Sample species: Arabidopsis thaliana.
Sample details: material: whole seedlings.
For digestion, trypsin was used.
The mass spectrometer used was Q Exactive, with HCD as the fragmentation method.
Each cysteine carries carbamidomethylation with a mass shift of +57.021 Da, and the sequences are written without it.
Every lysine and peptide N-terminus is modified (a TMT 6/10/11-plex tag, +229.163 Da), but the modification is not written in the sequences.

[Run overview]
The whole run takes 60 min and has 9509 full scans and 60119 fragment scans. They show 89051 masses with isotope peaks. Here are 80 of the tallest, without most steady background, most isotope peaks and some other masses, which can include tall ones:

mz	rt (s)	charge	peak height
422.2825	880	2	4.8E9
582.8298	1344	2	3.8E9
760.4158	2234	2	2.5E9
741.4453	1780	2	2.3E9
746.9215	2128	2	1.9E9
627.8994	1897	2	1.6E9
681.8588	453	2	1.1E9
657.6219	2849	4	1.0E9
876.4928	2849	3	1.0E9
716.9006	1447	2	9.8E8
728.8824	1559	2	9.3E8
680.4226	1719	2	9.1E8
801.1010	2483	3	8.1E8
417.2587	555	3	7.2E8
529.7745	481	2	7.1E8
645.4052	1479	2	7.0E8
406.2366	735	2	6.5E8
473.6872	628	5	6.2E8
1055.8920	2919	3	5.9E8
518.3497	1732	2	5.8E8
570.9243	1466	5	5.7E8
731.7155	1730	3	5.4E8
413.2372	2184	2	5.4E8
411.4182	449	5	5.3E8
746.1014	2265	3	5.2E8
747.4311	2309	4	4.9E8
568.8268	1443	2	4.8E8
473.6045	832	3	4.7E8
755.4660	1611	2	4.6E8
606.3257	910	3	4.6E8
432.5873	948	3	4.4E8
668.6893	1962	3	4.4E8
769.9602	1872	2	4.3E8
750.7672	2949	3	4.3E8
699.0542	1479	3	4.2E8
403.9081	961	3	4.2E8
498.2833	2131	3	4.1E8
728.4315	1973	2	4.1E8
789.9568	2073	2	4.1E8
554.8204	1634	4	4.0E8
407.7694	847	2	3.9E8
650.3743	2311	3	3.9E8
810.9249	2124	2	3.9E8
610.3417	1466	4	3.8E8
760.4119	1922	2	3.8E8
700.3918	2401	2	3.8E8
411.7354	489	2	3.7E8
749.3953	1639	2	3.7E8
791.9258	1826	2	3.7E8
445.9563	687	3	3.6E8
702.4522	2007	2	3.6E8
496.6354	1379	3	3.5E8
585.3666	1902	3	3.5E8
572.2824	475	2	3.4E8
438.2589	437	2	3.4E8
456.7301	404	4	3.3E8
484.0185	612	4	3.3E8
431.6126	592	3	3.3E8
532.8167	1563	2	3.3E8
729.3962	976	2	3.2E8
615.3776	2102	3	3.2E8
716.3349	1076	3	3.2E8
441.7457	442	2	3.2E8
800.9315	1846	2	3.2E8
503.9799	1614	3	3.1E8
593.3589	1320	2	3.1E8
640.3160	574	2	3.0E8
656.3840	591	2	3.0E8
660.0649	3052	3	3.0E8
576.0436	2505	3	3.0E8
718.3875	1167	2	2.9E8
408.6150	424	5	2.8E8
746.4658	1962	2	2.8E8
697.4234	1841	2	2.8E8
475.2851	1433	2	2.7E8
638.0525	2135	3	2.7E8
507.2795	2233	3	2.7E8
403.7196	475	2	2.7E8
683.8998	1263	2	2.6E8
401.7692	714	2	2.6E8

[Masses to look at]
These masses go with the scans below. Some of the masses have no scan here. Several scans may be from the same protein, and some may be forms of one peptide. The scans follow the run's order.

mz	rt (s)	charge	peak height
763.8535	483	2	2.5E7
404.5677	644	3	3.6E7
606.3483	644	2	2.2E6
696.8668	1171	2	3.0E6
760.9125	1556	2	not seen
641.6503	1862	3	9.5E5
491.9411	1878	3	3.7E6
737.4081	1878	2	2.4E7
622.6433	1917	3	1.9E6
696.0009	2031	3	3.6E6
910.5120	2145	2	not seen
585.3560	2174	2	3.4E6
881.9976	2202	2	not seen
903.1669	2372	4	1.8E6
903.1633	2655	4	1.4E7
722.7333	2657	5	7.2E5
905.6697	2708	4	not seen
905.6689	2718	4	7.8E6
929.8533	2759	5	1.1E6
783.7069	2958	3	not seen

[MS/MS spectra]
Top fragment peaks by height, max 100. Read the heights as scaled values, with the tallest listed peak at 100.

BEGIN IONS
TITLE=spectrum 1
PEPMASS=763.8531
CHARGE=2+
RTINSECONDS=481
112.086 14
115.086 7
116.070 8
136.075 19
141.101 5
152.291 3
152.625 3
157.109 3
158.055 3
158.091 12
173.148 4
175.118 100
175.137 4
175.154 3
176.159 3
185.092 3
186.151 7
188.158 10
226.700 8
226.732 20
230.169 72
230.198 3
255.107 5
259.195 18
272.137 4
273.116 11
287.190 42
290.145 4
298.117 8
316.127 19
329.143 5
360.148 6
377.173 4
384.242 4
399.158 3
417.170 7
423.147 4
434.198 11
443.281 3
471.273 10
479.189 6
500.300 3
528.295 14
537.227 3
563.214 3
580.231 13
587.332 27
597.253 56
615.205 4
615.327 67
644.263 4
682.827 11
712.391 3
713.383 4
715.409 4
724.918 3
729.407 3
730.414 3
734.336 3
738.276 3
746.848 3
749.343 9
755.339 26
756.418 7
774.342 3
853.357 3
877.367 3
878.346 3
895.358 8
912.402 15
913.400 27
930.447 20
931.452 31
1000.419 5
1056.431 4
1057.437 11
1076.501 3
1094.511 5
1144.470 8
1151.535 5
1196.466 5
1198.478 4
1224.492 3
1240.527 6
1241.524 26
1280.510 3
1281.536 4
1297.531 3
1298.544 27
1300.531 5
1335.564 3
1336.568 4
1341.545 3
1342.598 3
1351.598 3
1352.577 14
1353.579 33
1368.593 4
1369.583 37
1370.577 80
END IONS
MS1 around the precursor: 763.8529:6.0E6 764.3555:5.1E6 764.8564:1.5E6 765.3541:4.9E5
Putative peptide: GPSGSPW[Dioxidation]YGSDR (prob. 90%)
From: Chlorophyll a-b binding protein 2, chloroplastic (LHCB1.1, P0CJ48) (or a close relative)
Annotated peaks: y1 +R 175.118, y2 +D 290.145, y3 +S 377.173, y4 +G 434.198, y5 +Y 597.253, y9 1056.431, y11 +PS 1240.527, b1 +G 287.190, b2 +P 384.242, b3 +S 471.273, b4 +G 528.295, b5 +S 615.327, b7 +PW[Dioxidation] 930.447, b11 1352.577, y1-H2O 157.109, y1-NH3 158.091, y2-H2O 272.137, y2-NH3 273.116, y3-NH3 360.148, y4-NH3 417.170, y5-NH3 580.231, y6-H2O(2+) 399.158, y7-NH3 895.358, a1 259.195, a3 443.281, a4 500.300, a5 587.332, prec-NH3(2+) 755.339, internal PS 185.092, internal PW[Dioxidation] 316.127, internal PSGS 329.143, internal YGSD 423.147, internal PW[Dioxidation]Y 479.189, internal PSGSPW[Dioxidation] 644.263, internal PW[Dioxidation]YGSD 738.276, imm(R-NH3) 112.086, imm(Y) 136.075, tag ion 230.169

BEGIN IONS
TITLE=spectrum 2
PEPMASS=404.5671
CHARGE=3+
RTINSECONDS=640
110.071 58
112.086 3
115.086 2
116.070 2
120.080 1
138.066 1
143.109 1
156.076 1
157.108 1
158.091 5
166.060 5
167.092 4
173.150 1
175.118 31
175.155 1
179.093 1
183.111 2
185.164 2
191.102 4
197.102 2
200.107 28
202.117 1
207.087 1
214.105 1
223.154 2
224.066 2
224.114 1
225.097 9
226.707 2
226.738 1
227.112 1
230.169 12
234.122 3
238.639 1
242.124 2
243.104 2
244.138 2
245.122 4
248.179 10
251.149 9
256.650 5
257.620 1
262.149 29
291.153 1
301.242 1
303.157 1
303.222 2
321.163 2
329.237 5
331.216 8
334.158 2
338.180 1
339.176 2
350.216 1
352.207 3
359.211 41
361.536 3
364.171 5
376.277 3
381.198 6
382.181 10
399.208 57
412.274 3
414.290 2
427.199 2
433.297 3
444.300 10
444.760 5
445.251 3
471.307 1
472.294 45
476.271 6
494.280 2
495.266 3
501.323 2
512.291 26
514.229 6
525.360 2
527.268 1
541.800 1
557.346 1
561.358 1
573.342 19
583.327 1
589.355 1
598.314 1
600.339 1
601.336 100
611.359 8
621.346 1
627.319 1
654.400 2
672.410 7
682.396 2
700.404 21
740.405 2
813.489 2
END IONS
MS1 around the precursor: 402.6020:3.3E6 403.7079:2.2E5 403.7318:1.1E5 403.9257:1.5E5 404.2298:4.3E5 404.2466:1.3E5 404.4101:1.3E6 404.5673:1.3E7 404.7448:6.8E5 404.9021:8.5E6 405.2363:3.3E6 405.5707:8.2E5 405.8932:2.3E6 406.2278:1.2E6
Putative peptide: ELEVIHSR (prob. 99%)
From: Chlorophyll a-b binding protein 2, chloroplastic (LHCB1.1, P0CJ48) (or a close relative)
Annotated peaks: y1 +R 175.118, y2 +S 262.149, y3 +H 399.208, y3(2+) 200.107, y4 +I 512.291, y4(2+) 256.650, y5 +V 611.359, y6 +E 740.405, b1 +E 359.211, b2 +L 472.294, b3 +E 601.336, b4 +V 700.404, b5 +I 813.489, y1-H2O 157.108, y1-NH3 158.091, y2-H2O 244.138, y2-NH3 245.122, y3-H2O 381.198, y3-NH3 382.181, y3-H2O(2+) 191.102, y4-H2O 494.280, y4-NH3 495.266, b3-H2O 583.327, b4-H2O 682.396, a1 331.216, a2 444.300, a3 573.342, a4 672.410, internal HS-CO 197.102, internal HS-H2O 207.087, internal IH-CO 223.154, internal HS 225.097, internal IH 251.149, internal IHS 338.180, internal VIH 350.216, imm(H) 110.071, imm(R-NH3) 112.086, tag ion 230.169

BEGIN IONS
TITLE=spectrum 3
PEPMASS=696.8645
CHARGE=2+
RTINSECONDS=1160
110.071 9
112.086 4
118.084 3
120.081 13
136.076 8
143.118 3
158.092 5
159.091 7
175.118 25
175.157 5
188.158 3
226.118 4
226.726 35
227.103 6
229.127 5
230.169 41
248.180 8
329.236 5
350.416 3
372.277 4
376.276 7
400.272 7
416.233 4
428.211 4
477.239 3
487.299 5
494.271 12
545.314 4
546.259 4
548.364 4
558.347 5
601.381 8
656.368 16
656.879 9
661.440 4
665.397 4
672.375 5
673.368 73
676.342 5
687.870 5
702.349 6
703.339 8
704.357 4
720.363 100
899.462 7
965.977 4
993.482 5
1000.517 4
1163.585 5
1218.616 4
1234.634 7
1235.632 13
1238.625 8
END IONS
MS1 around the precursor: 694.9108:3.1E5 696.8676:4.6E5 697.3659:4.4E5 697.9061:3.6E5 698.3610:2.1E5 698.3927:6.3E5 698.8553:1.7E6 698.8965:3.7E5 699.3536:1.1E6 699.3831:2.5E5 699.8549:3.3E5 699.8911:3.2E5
Putative peptide: GLSADPETFAR (prob. 99%)
From: Chlorophyll a-b binding protein 2, chloroplastic (LHCB1.1, P0CJ48) (or a close relative)
Annotated peaks: y1 +R 175.118, y4 +TFA 494.271, y6 +PE 720.363, b2 +GL 400.272, b3 +S 487.299, b4 +A 558.347, b5 +D 673.368, b7 +PE 899.462, b8 +T 1000.517, b10 +FA 1218.616, y1-NH3 158.092, y2-NH3 229.127, y4-NH3 477.239, y6-H2O 702.349, y6-NH3 703.339, a2 372.277, prec-H2O(2+) 687.870, internal PE 227.103, internal PETFA 546.259, imm(R-NH3) 112.086, imm(F) 120.081, tag ion 230.169

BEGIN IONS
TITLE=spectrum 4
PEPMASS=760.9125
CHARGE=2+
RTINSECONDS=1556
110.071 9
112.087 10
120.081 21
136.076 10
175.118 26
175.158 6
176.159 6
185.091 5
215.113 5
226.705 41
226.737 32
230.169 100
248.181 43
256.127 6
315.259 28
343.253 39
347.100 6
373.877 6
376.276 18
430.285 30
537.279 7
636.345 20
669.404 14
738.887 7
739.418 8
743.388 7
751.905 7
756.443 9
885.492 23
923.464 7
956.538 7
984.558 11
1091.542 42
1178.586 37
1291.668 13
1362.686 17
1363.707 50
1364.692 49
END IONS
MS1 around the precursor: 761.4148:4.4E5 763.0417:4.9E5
Putative peptide: LSPAASEVFGTGR (prob. 99%)
From: a variant or close relative of Chlorophyll a-b binding protein 2, chloroplastic (LHCB1.1, P0CJ48)
Annotated peaks: y1 +R 175.118, y5 537.279, y6 +V 636.345, y9 +ASE 923.464, y11 +PA 1091.542, y12 +S 1178.586, b1 +L 343.253, b2 +S 430.285, b5 +PAA 669.404, b6 +S 756.443, b7 +E 885.492, b8 +V 984.558, y2-NH3 215.113, a1 315.259, prec-H2O(2+) 751.905, internal SP 185.091, internal SPA 256.127, imm(R-NH3) 112.087, imm(F) 120.081, tag ion 230.169

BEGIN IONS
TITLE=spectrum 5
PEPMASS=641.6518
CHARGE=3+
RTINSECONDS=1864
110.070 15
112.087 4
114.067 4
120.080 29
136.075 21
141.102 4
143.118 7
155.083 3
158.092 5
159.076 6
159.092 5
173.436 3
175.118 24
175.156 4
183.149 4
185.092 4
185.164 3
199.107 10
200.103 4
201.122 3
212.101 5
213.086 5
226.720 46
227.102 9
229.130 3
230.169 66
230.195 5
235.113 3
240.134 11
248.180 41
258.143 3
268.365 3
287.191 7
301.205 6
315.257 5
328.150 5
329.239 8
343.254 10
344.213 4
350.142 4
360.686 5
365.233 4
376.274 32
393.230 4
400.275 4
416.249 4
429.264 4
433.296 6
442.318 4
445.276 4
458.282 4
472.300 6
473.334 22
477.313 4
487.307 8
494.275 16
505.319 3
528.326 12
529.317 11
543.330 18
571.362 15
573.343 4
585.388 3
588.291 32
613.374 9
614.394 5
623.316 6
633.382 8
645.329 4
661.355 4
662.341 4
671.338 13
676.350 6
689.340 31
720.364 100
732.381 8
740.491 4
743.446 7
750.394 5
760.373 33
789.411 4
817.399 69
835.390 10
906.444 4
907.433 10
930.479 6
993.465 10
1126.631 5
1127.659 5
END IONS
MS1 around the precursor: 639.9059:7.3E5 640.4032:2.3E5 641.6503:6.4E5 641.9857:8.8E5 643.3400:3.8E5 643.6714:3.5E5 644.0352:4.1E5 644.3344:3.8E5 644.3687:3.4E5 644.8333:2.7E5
Against scan 3, the neutral mass is about 530.22 Da heavier. Recurring here: scan 3's y1, y4 and y6. Shifted by that mass: that scan's b2 to 930.479 (b7 here).
Putative peptide: GWDTAGLSADPETFAR (prob. 99%)
From: Chlorophyll a-b binding protein 2, chloroplastic (LHCB1.1, P0CJ48) (or a close relative)
Annotated peaks: y1 +R 175.118, y3 +FA 393.230, y4 +T 494.275, y5 +E 623.316, y6 +P 720.364, y6(2+) 360.686, y7 +D 835.390, y8 +A 906.444, y9 +S 993.465, b1 +G 287.191, b3 +WD 588.291, b4 +T 689.340, b5 +A 760.373, b6 +G 817.399, b7 +L 930.479, y1-NH3 158.092, y2-NH3 229.130, b4-H2O 671.338, a2 445.276, a4 661.355, a5 732.381, a6 789.411, internal SA 159.076, internal DP-CO 185.092, internal PE-CO 199.107, internal LS 201.122, internal DP 213.086, internal PE 227.102, internal GLS-H2O 240.134, internal GLS 258.143, internal PET 328.150, imm(R-NH3) 112.087, imm(F) 120.080, imm(W) 159.092, tag ion 230.169

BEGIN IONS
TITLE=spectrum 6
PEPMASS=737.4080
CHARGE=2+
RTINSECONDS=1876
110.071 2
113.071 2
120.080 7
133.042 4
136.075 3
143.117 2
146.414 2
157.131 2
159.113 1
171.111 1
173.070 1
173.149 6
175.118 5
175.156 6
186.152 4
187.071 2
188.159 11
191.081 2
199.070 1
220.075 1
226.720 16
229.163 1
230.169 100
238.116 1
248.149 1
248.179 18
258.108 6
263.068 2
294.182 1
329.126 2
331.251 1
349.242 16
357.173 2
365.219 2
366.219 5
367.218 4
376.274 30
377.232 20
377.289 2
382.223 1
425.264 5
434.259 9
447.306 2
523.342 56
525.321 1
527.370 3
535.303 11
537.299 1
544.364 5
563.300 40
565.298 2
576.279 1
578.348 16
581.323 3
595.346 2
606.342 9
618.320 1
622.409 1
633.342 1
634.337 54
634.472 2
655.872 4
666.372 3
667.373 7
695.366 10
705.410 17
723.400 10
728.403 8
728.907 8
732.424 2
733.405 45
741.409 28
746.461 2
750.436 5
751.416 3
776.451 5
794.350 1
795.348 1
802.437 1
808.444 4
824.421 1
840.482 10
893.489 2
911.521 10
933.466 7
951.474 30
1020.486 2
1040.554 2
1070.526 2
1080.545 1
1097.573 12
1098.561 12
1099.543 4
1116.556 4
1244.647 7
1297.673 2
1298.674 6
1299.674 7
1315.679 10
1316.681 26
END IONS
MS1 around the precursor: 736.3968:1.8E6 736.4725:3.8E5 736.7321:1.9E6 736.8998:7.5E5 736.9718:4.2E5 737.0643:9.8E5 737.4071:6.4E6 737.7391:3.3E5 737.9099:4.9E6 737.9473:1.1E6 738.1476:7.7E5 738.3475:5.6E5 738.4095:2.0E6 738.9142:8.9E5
Putative peptide: FGEAVW[Dioxidation]FK (prob. 90%)
From: Chlorophyll a-b binding protein 2, chloroplastic (LHCB1.1, P0CJ48) (or a close relative)
Annotated peaks: y1 +K 376.274, y2 +F 523.342, y3 +W[Dioxidation] 741.409, y4 +V 840.482, y5 +A 911.521, y6 +E 1040.554, y7 +G 1097.573, b1 +F 377.232, b2 +G 434.259, b3 +E 563.300, b4 +A 634.337, b5 +V 733.405, b6 +W[Dioxidation] 951.474, y3-H2O 723.400, b6-H2O 933.466, a1 349.242, a3 535.303, a4 606.342, a5 705.410, prec-H2O(2+) 728.403, internal AV-CO 143.117, internal AV 171.111, internal GE 187.071, internal GEA 258.108, internal GEAV 357.173, imm(F) 120.080, tag ion 230.169, prec-H2O(2+) iso1 728.907, y7 iso1 1098.561

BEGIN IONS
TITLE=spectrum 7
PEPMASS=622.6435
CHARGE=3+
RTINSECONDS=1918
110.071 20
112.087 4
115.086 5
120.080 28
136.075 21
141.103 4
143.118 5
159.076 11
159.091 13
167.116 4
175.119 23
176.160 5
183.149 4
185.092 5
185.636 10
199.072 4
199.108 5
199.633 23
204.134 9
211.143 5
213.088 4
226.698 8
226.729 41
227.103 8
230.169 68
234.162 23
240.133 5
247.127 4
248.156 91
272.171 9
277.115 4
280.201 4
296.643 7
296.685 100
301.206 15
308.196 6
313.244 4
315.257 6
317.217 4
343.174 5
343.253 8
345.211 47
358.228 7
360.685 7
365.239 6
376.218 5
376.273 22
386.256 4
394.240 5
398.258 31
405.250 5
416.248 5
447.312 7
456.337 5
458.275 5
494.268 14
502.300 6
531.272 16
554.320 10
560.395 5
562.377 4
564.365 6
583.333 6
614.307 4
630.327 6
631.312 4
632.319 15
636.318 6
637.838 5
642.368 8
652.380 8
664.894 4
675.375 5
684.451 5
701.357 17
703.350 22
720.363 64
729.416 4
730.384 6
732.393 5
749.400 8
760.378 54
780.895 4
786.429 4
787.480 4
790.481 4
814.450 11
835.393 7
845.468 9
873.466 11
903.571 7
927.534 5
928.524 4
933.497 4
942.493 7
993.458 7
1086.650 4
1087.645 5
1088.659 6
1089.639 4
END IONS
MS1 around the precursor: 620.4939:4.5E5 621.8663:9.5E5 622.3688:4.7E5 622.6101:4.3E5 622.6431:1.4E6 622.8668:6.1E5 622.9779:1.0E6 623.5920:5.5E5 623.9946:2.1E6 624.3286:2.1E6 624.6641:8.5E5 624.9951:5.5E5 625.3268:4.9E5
Against scan 5, this peptide measures about 57.02 Da lighter. The peaks in common include scan 5's y1, y4, y6, y6(2+), y7 and y9. Moved by the same mass: that scan's b3 to 531.272 (b2 here), b4 to 632.319 (b3 here), b5 to 703.350 (b4 here), b6 to 760.378 (b5 here), b7 to 873.466 (b6 here).
Putative peptide: WDTAGLSADPETFAR (prob. 99%)
From: Chlorophyll a-b binding protein 2, chloroplastic (LHCB1.1, P0CJ48) (or a close relative)
Annotated peaks: y1 +R 175.119, y4 +TFA 494.268, y6 +PE 720.363, y6(2+) 360.685, y7 +D 835.393, y9 +SA 993.458, b1 +W 416.248, b2 +D 531.272, b3 +T 632.319, b4 +A 703.350, b5 +G 760.378, b6 +L 873.466, b3-H2O 614.307, b7-H2O 942.493, a5 732.393, a6 845.468, imm(R-NH3) 112.087, imm(F) 120.080, imm(W) 159.091, tag ion 230.169

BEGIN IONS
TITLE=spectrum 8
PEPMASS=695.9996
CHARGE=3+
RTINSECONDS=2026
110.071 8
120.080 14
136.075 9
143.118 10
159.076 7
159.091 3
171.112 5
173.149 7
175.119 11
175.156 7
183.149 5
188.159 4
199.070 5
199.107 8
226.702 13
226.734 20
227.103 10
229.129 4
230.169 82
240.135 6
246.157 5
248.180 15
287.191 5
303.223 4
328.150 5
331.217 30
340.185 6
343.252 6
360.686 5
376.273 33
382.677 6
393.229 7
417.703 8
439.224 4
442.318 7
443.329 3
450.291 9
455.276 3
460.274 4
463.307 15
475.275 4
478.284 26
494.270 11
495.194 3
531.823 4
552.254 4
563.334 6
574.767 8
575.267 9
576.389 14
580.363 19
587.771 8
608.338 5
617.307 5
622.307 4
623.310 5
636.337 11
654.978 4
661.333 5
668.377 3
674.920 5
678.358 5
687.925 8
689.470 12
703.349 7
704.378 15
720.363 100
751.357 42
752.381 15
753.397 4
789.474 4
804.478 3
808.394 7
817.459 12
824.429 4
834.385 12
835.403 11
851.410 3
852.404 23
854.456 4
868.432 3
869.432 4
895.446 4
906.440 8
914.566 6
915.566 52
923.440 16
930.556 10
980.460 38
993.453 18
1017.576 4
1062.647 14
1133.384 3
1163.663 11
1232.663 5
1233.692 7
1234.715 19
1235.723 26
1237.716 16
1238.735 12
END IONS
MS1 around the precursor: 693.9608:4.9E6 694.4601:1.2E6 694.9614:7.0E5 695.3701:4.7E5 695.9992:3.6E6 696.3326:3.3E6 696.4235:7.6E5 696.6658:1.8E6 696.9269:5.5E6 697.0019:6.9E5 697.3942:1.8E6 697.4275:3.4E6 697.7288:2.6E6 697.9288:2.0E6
Against scan 5, the neutral mass is about 163.04 Da heavier. Recurring here: that scan's y1, y4, y5, y6, y6(2+), y7, y8 and y9. Shifted by that mass: scan 5's b6 to 980.460 (b7 here).
Putative peptide: YGWDTAGLSADPETFAR (prob. 90%)
From: Chlorophyll a-b binding protein 2, chloroplastic (LHCB1.1, P0CJ48) (or a close relative)
Annotated peaks: y1 +R 175.119, y2 +A 246.157, y4 +TF 494.270, y5 +E 623.310, y6 +P 720.363, y6(2+) 360.686, y7 +D 835.403, y8 +A 906.440, y9 +S 993.453, b1 +Y 393.229, b3 +GW 636.337, b4 +D 751.357, b5 +T 852.404, b6 +A 923.440, b7 +G 980.460, y2-NH3 229.129, y6-NH3 703.349, b5-H2O 834.385, a3 608.338, a6 895.446, internal PET 328.150, imm(F) 120.080, imm(Y) 136.075, imm(W) 159.091, tag ion 230.169

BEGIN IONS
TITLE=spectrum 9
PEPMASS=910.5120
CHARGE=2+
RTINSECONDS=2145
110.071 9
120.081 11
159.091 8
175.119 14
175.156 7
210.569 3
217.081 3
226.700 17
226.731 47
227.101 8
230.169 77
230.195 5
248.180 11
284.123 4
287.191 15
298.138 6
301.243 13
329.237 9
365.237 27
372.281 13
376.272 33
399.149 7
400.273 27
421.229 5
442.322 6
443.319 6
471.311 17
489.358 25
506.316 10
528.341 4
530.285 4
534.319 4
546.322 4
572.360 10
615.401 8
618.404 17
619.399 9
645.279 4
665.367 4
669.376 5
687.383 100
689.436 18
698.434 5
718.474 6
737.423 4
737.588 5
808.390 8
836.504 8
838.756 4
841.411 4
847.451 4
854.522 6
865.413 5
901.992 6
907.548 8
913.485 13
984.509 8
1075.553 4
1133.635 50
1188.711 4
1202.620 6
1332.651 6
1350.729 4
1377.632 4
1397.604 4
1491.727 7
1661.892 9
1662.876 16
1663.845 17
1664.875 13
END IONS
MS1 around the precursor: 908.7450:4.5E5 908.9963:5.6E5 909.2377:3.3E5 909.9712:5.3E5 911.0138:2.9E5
Putative peptide: GLATDPEAFAELK (prob. 99%)
From: Chlorophyll a-b binding protein 2, chloroplastic (LHCB1.1, P0CJ48) (or a close relative)
Annotated peaks: y1 +K 376.272, y2 +L 489.358, y3 +E 618.404, y4 +A 689.436, y5 +F 836.504, y6 +A 907.548, y8 +PE 1133.635, b1 +G 287.191, b2 +L 400.273, b3 +A 471.311, b4 +T 572.360, b5 +D 687.383, b7 +PE 913.485, b8 +A 984.509, b10 +FA 1202.620, b5-H2O 669.376, a2 372.281, a3 443.319, prec-NH3(2+) 901.992, internal TD 217.081, internal PE 227.101, internal PEA 298.138, internal PEAFAE 645.279, imm(F) 120.081, tag ion 230.169, y3 iso1 619.399

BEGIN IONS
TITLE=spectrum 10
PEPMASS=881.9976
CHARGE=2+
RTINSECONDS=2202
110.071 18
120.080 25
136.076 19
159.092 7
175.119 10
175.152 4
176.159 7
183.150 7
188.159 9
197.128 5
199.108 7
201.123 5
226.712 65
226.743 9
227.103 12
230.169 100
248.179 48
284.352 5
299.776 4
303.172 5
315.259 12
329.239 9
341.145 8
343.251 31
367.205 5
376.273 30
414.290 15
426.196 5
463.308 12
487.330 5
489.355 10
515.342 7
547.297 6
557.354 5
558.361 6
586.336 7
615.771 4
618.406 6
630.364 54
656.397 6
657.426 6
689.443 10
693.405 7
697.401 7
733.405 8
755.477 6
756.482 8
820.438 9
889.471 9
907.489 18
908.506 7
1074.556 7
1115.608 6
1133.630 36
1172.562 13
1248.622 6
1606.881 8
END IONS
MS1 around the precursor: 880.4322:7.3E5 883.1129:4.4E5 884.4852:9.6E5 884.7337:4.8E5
Against scan 9, this peptide measures about 57.03 Da lighter. Shared peaks include that scan's y1, y2, y3, y4 and y8. Moved by the same mass: scan 9's b2 to 343.251 (b1 here), b3 to 414.290 (b2 here), b4 to 515.342 (b3 here), b5 to 630.364 (b4 here).
Putative peptide: LATDPEAFAELK (prob. 99%)
From: Chlorophyll a-b binding protein 2, chloroplastic (LHCB1.1, P0CJ48) (or a close relative)
Annotated peaks: y1 +K 376.273, y2 +L 489.355, y3 +E 618.406, y4 +A 689.443, y8 1133.630, b1 +L 343.251, b2 +A 414.290, b3 +T 515.342, b4 +D 630.364, b8 1074.556, y8-H2O 1115.608, a1 315.259, a3 487.330, imm(F) 120.080, tag ion 230.169

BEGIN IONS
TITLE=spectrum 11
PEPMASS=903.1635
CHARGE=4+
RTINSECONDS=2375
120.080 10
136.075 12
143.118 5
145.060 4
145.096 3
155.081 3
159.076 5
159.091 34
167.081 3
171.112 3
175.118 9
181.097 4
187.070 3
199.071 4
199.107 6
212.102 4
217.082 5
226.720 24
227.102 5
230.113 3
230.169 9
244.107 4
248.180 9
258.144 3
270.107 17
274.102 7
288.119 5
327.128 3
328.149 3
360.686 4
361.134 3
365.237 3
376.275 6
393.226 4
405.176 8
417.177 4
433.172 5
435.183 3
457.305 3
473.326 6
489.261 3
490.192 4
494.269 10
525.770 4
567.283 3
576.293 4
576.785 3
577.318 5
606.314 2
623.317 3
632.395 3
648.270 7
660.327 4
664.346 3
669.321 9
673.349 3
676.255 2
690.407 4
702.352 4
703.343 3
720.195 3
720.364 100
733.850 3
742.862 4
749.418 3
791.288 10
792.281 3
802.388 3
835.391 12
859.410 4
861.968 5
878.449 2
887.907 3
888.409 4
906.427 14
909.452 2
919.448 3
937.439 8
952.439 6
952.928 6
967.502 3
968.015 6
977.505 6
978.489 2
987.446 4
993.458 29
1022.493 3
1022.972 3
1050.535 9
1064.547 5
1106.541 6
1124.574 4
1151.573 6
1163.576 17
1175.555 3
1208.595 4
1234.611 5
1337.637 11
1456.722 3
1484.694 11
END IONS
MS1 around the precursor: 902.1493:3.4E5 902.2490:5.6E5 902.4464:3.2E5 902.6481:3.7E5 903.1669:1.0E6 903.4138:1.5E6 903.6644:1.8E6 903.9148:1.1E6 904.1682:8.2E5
Compared with scan 8, this peptide measures about 1523.65 Da heavier. Shared peaks include that scan's y1, y4, y5, y6, y6(2+), y7, y8 and y9.
Putative peptide: SGESPSYLTGEFPGDYGWDTAGLSADPETFAR (prob. 99%)
From: Chlorophyll a-b binding protein 2, chloroplastic (LHCB1.1, P0CJ48) (or a close relative)
Annotated peaks: y1 +R 175.118, y3 +FA 393.226, y4 +T 494.269, y5 +E 623.317, y6 +P 720.364, y6(2+) 360.686, y7 +D 835.391, y8 +A 906.427, y9 +S 993.458, y10 +L 1106.541, y11 +G 1163.576, y12 +A 1234.611, b7 937.439, b8 +L 1050.535, b9 +T 1151.573, b10 +G 1208.595, b11 +E 1337.637, b12 +F 1484.694, y6-H2O 702.352, y6-NH3 703.343, y8-H2O 888.409, a7 909.452, a12 1456.722, internal GL-CO 143.118, internal PG 155.081, internal TG 159.076, internal GL 171.112, internal GE 187.070, internal ES-H2O 199.071, internal PE-CO 199.107, internal TAG-H2O 212.102, internal ES 217.082, internal PE 227.102, internal TAG 230.113, internal GW 244.107, internal GLS 258.144, internal PGD 270.107, internal GES 274.102, internal TGE 288.119, internal PET 328.149, internal FPGD 417.177, internal PGDY 433.172, internal SPSY 435.183, internal PGDYG 490.192, imm(F) 120.080, imm(Y) 136.075, imm(W) 159.091, tag ion 230.169

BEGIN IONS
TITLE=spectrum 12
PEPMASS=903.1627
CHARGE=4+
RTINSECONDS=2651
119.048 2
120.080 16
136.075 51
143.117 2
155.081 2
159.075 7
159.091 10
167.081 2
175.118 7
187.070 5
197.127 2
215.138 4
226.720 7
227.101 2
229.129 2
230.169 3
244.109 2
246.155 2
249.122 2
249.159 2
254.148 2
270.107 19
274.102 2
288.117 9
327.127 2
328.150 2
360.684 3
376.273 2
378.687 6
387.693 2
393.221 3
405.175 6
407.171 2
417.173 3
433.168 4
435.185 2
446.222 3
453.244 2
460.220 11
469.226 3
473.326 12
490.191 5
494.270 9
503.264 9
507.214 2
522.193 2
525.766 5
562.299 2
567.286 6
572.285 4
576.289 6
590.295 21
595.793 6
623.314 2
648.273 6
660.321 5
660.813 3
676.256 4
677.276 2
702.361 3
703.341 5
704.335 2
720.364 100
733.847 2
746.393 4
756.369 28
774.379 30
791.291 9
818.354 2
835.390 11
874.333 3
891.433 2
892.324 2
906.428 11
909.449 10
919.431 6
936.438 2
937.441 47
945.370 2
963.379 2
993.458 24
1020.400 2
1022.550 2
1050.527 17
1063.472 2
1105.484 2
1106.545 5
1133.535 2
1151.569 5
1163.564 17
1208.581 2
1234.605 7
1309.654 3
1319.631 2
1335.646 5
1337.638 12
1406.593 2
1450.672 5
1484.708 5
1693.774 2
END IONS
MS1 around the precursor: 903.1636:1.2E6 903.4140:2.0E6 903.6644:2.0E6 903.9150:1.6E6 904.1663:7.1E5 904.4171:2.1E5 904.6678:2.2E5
The same precursor as scan 11, but 5 min later. The peaks in common include scan 11's y6, y6(2+), y7, y8, y9, y10, y11 and y12.
Putative peptide: SGESPSYLTGEFPGDYGWDTAGLSADPETFAR (prob. 99%)
From: Chlorophyll a-b binding protein 2, chloroplastic (LHCB1.1, P0CJ48) (or a close relative)
Annotated peaks: y1 +R 175.118, y2 +A 246.155, y3 +F 393.221, y4 +T 494.270, y5 +E 623.314, y6 +P 720.364, y6(2+) 360.684, y7 +D 835.390, y8 +A 906.428, y9 +S 993.458, y10 +L 1106.545, y11 +G 1163.564, y12 +A 1234.605, y13 +T 1335.646, y14 +D 1450.672, y16 +GW 1693.774, y20(2+) 1063.472, b3 +SGE 503.264, b4 +S 590.295, b6 +PS 774.379, b7 +Y 937.441, b8 +L 1050.527, b9 +T 1151.569, b11 +GE 1337.638, b12 +F 1484.708, y2-NH3 229.129, y6-NH3 703.341, b4-H2O 572.285, b6-H2O 756.369, b7-H2O 919.431, b11-H2O 1319.631, a4 562.299, a6 746.393, a7 909.449, a11 1309.654, internal PG 155.081, internal TG 159.075, internal GE 187.070, internal LT-H2O 197.127, internal LT 215.138, internal PE 227.101, internal GW 244.109, internal TF 249.122, internal PGD 270.107, internal GES 274.102, internal TGE 288.117, internal PET 328.150, internal YGW 407.171, internal FPGD 417.173, internal PGDY 433.168, internal SPSY 435.185, internal PGDYG 490.191, internal DYGW 522.193, imm(F) 120.080, imm(Y) 136.075, imm(W) 159.091, tag ion 230.169, y6-NH3 iso1 704.335

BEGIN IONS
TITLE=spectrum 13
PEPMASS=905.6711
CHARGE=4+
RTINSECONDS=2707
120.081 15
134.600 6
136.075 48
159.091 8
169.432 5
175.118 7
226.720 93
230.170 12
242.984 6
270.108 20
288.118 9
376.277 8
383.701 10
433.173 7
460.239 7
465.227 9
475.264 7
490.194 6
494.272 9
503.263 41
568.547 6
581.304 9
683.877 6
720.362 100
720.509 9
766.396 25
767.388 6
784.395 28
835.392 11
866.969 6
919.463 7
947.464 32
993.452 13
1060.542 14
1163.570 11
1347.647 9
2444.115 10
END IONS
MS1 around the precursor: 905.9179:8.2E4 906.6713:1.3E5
Compared with scan 8, the neutral mass is about 1533.68 Da heavier. The peaks in common include scan 8's y1, y4, y6, y7 and y9.
Putative peptide: SGEPPSYLTGEFPGDYGWDTAGLSADPETFAR (prob. 90%)
From: a variant or close relative of Chlorophyll a-b binding protein 2, chloroplastic (LHCB1.1, P0CJ48)
Annotated peaks: y1 +R 175.118, y4 +TFA 494.272, y6 +PE 720.362, y7 +D 835.392, y9 +SA 993.452, y11 +GL 1163.570, b3 +SGE 503.263, b6 +PPS 784.395, b7 +Y 947.464, b8 +L 1060.542, b11 +TGE 1347.647, b6-H2O 766.396, a3 475.264, a7 919.463, internal PGD 270.108, internal TGE 288.118, internal PGDY 433.173, internal SYLT 465.227, internal PGDYG 490.194, imm(F) 120.081, imm(Y) 136.075, imm(W) 159.091, tag ion 230.170, b6-H2O iso1 767.388

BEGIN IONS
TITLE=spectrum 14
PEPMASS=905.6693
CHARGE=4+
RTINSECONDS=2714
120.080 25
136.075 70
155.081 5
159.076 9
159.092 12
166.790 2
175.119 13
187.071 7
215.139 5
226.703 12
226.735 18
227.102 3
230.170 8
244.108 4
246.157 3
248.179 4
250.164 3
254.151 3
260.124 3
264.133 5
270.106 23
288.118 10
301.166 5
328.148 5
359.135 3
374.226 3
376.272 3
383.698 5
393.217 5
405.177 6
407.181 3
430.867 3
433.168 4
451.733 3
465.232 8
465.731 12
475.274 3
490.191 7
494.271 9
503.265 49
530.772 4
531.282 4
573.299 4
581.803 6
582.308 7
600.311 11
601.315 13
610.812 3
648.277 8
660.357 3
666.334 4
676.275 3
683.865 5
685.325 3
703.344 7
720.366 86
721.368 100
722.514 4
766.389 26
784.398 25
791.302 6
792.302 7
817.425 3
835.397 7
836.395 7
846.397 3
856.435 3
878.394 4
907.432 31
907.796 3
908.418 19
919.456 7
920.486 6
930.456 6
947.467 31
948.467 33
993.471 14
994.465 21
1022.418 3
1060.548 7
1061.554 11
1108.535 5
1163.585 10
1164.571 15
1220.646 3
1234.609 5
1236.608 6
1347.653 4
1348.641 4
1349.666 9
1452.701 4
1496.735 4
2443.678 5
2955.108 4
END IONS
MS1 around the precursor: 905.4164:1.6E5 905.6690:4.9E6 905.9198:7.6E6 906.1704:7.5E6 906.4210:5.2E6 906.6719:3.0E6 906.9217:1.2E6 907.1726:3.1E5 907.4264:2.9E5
Same precursor as scan 13 and at about the same time. The peaks in common include scan 13's b8, b11, y1, y4, y6, y7, y9 and y11.
Putative peptide: SGEPPSYLTGEFPGDYGWDTAGLSADPETFAR (prob. 99%)
From: a variant or close relative of Chlorophyll a-b binding protein 2, chloroplastic (LHCB1.1, P0CJ48)
Annotated peaks: y1 +R 175.119, y2 +A 246.157, y3 +F 393.217, y4 +T 494.271, y6 +PE 720.366, y7 +D 835.397, y9 +SA 993.471, y11 +GL 1163.585, y12 +A 1234.609, b2 +SG 374.226, b3 +E 503.265, b4 +P 600.311, b6 +PS 784.398, b7 +Y 947.467, b8 +L 1060.548, b11 +TGE 1347.653, y6-NH3 703.344, y11-H2O(2+) 573.299, b6-H2O 766.389, a3 475.274, internal PG 155.081, internal TG 159.076, internal GE 187.071, internal LT 215.139, internal EP 227.102, internal GW 244.108, internal PGD 270.106, internal TGE 288.118, internal PET 328.148, internal GWD 359.135, internal PGDY 433.168, internal SYLT 465.232, internal PGDYG 490.191, internal PGDYGW 676.275, imm(F) 120.080, imm(Y) 136.075, imm(W) 159.092, tag ion 230.170, b7 iso1 948.467, b11 iso1 1348.641

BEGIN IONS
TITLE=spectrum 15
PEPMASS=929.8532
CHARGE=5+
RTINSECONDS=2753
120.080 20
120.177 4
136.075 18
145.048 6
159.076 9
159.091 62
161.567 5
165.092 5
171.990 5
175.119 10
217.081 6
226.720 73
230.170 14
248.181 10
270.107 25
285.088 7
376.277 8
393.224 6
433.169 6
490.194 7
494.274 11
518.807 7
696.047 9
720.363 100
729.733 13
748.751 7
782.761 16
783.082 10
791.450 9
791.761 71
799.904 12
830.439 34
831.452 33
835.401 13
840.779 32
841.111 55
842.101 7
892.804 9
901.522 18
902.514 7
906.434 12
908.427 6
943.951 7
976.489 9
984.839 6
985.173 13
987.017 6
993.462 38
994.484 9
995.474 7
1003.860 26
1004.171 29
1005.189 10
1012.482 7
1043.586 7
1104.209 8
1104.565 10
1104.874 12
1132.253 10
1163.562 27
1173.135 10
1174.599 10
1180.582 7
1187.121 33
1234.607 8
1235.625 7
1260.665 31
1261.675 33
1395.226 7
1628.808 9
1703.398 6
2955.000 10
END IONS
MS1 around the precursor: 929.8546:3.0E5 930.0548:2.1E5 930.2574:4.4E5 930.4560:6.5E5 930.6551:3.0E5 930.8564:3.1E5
Putative peptide: VKYLGPFSGESPSYLTGEFPGDYGWDTAGLSADPETFAR picked at isotope +2 (prob. 60%); or anything else (prob. 40%)
From: Chlorophyll a-b binding protein 2, chloroplastic (LHCB1.1, P0CJ48) (or a close relative), if the peptide is right
Annotated peaks: y1 +R 175.119, y3 +FA 393.224, y4 +T 494.274, y6 +PE 720.363, y7 +D 835.401, y8 +A 906.434, y9 +S 993.462, y11 +GL 1163.562, y12 +A 1234.607, internal PGD 270.107, internal PGDY 433.169, internal PGDYG 490.194, imm(F) 120.080, imm(Y) 136.075, imm(W) 159.091, tag ion 230.170, y12 iso1 1235.625

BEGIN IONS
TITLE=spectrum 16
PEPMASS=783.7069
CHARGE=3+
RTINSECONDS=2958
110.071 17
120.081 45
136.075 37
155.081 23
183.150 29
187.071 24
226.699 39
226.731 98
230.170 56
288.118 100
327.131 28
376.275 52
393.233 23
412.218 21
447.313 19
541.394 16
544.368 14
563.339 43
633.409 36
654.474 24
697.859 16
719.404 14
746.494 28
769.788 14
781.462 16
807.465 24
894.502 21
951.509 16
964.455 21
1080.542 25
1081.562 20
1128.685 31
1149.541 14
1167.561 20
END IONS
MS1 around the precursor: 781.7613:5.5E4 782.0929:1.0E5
Putative peptide: YLGPFSGESPSYLTGEFPGD (prob. 90%)
From: Chlorophyll a-b binding protein 2, chloroplastic (LHCB1.1, P0CJ48) (or a close relative)
Annotated peaks: y3 +PGD 288.118, b1 +Y 393.233, b3 +LG 563.339, b5 +PF 807.465, b6 +S 894.502, b7 +G 951.509, b8 +E 1080.542, b9 +S 1167.561, b9-H2O 1149.541, imm(F) 120.081, imm(Y) 136.075, tag ion 230.170, b8 iso1 1081.562

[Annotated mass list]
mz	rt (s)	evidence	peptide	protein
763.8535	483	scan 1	GPSGSPW[Dioxidation]YGSDR	LHCB1.1 (or a close relative)
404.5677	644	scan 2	ELEVIHSR	LHCB1.1 (or a close relative)
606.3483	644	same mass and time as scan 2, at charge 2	ELEVIHSR	LHCB1.1 (or a close relative)
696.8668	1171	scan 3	GLSADPETFAR	LHCB1.1 (or a close relative)
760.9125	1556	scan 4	LSPAASEVFGTGR	a variant or close relative of LHCB1.1
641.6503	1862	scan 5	GWDTAGLSADPETFAR	LHCB1.1 (or a close relative)
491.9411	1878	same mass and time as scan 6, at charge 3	FGEAVW[Dioxidation]FK	LHCB1.1 (or a close relative)
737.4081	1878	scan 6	FGEAVW[Dioxidation]FK	LHCB1.1 (or a close relative)
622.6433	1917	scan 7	WDTAGLSADPETFAR	LHCB1.1 (or a close relative)
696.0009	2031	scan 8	YGWDTAGLSADPETFAR	LHCB1.1 (or a close relative)
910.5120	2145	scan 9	GLATDPEAFAELK	LHCB1.1 (or a close relative)
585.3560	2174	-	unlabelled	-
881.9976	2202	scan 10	LATDPEAFAELK	LHCB1.1 (or a close relative)
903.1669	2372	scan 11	SGESPSYLTGEFPGDYGWDTAGLSADPETFAR	LHCB1.1 (or a close relative)
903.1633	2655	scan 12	SGESPSYLTGEFPGDYGWDTAGLSADPETFAR	LHCB1.1 (or a close relative)
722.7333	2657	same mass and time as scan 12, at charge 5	SGESPSYLTGEFPGDYGWDTAGLSADPETFAR	LHCB1.1 (or a close relative)
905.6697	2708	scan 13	SGEPPSYLTGEFPGDYGWDTAGLSADPETFAR	a variant or close relative of LHCB1.1
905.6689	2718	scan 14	SGEPPSYLTGEFPGDYGWDTAGLSADPETFAR	a variant or close relative of LHCB1.1
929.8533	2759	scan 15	VKYLGPFSGESPSYLTGEFPGDYGWDTAGLSADPETFAR picked at isotope +2 (uncertain)	LHCB1.1 (or a close relative), if the peptide is right
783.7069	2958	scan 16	YLGPFSGESPSYLTGEFPGD	LHCB1.1 (or a close relative)

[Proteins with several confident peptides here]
- Scans 1, 2, 3, 4, 5, 6, 7, 8, 9, 10, 11, 12, 13, 14 and 16: 13 peptides of Chlorophyll a-b binding protein 2, chloroplastic (LHCB1.1, P0CJ48) or of its close relatives. Scan 15 may belong here too.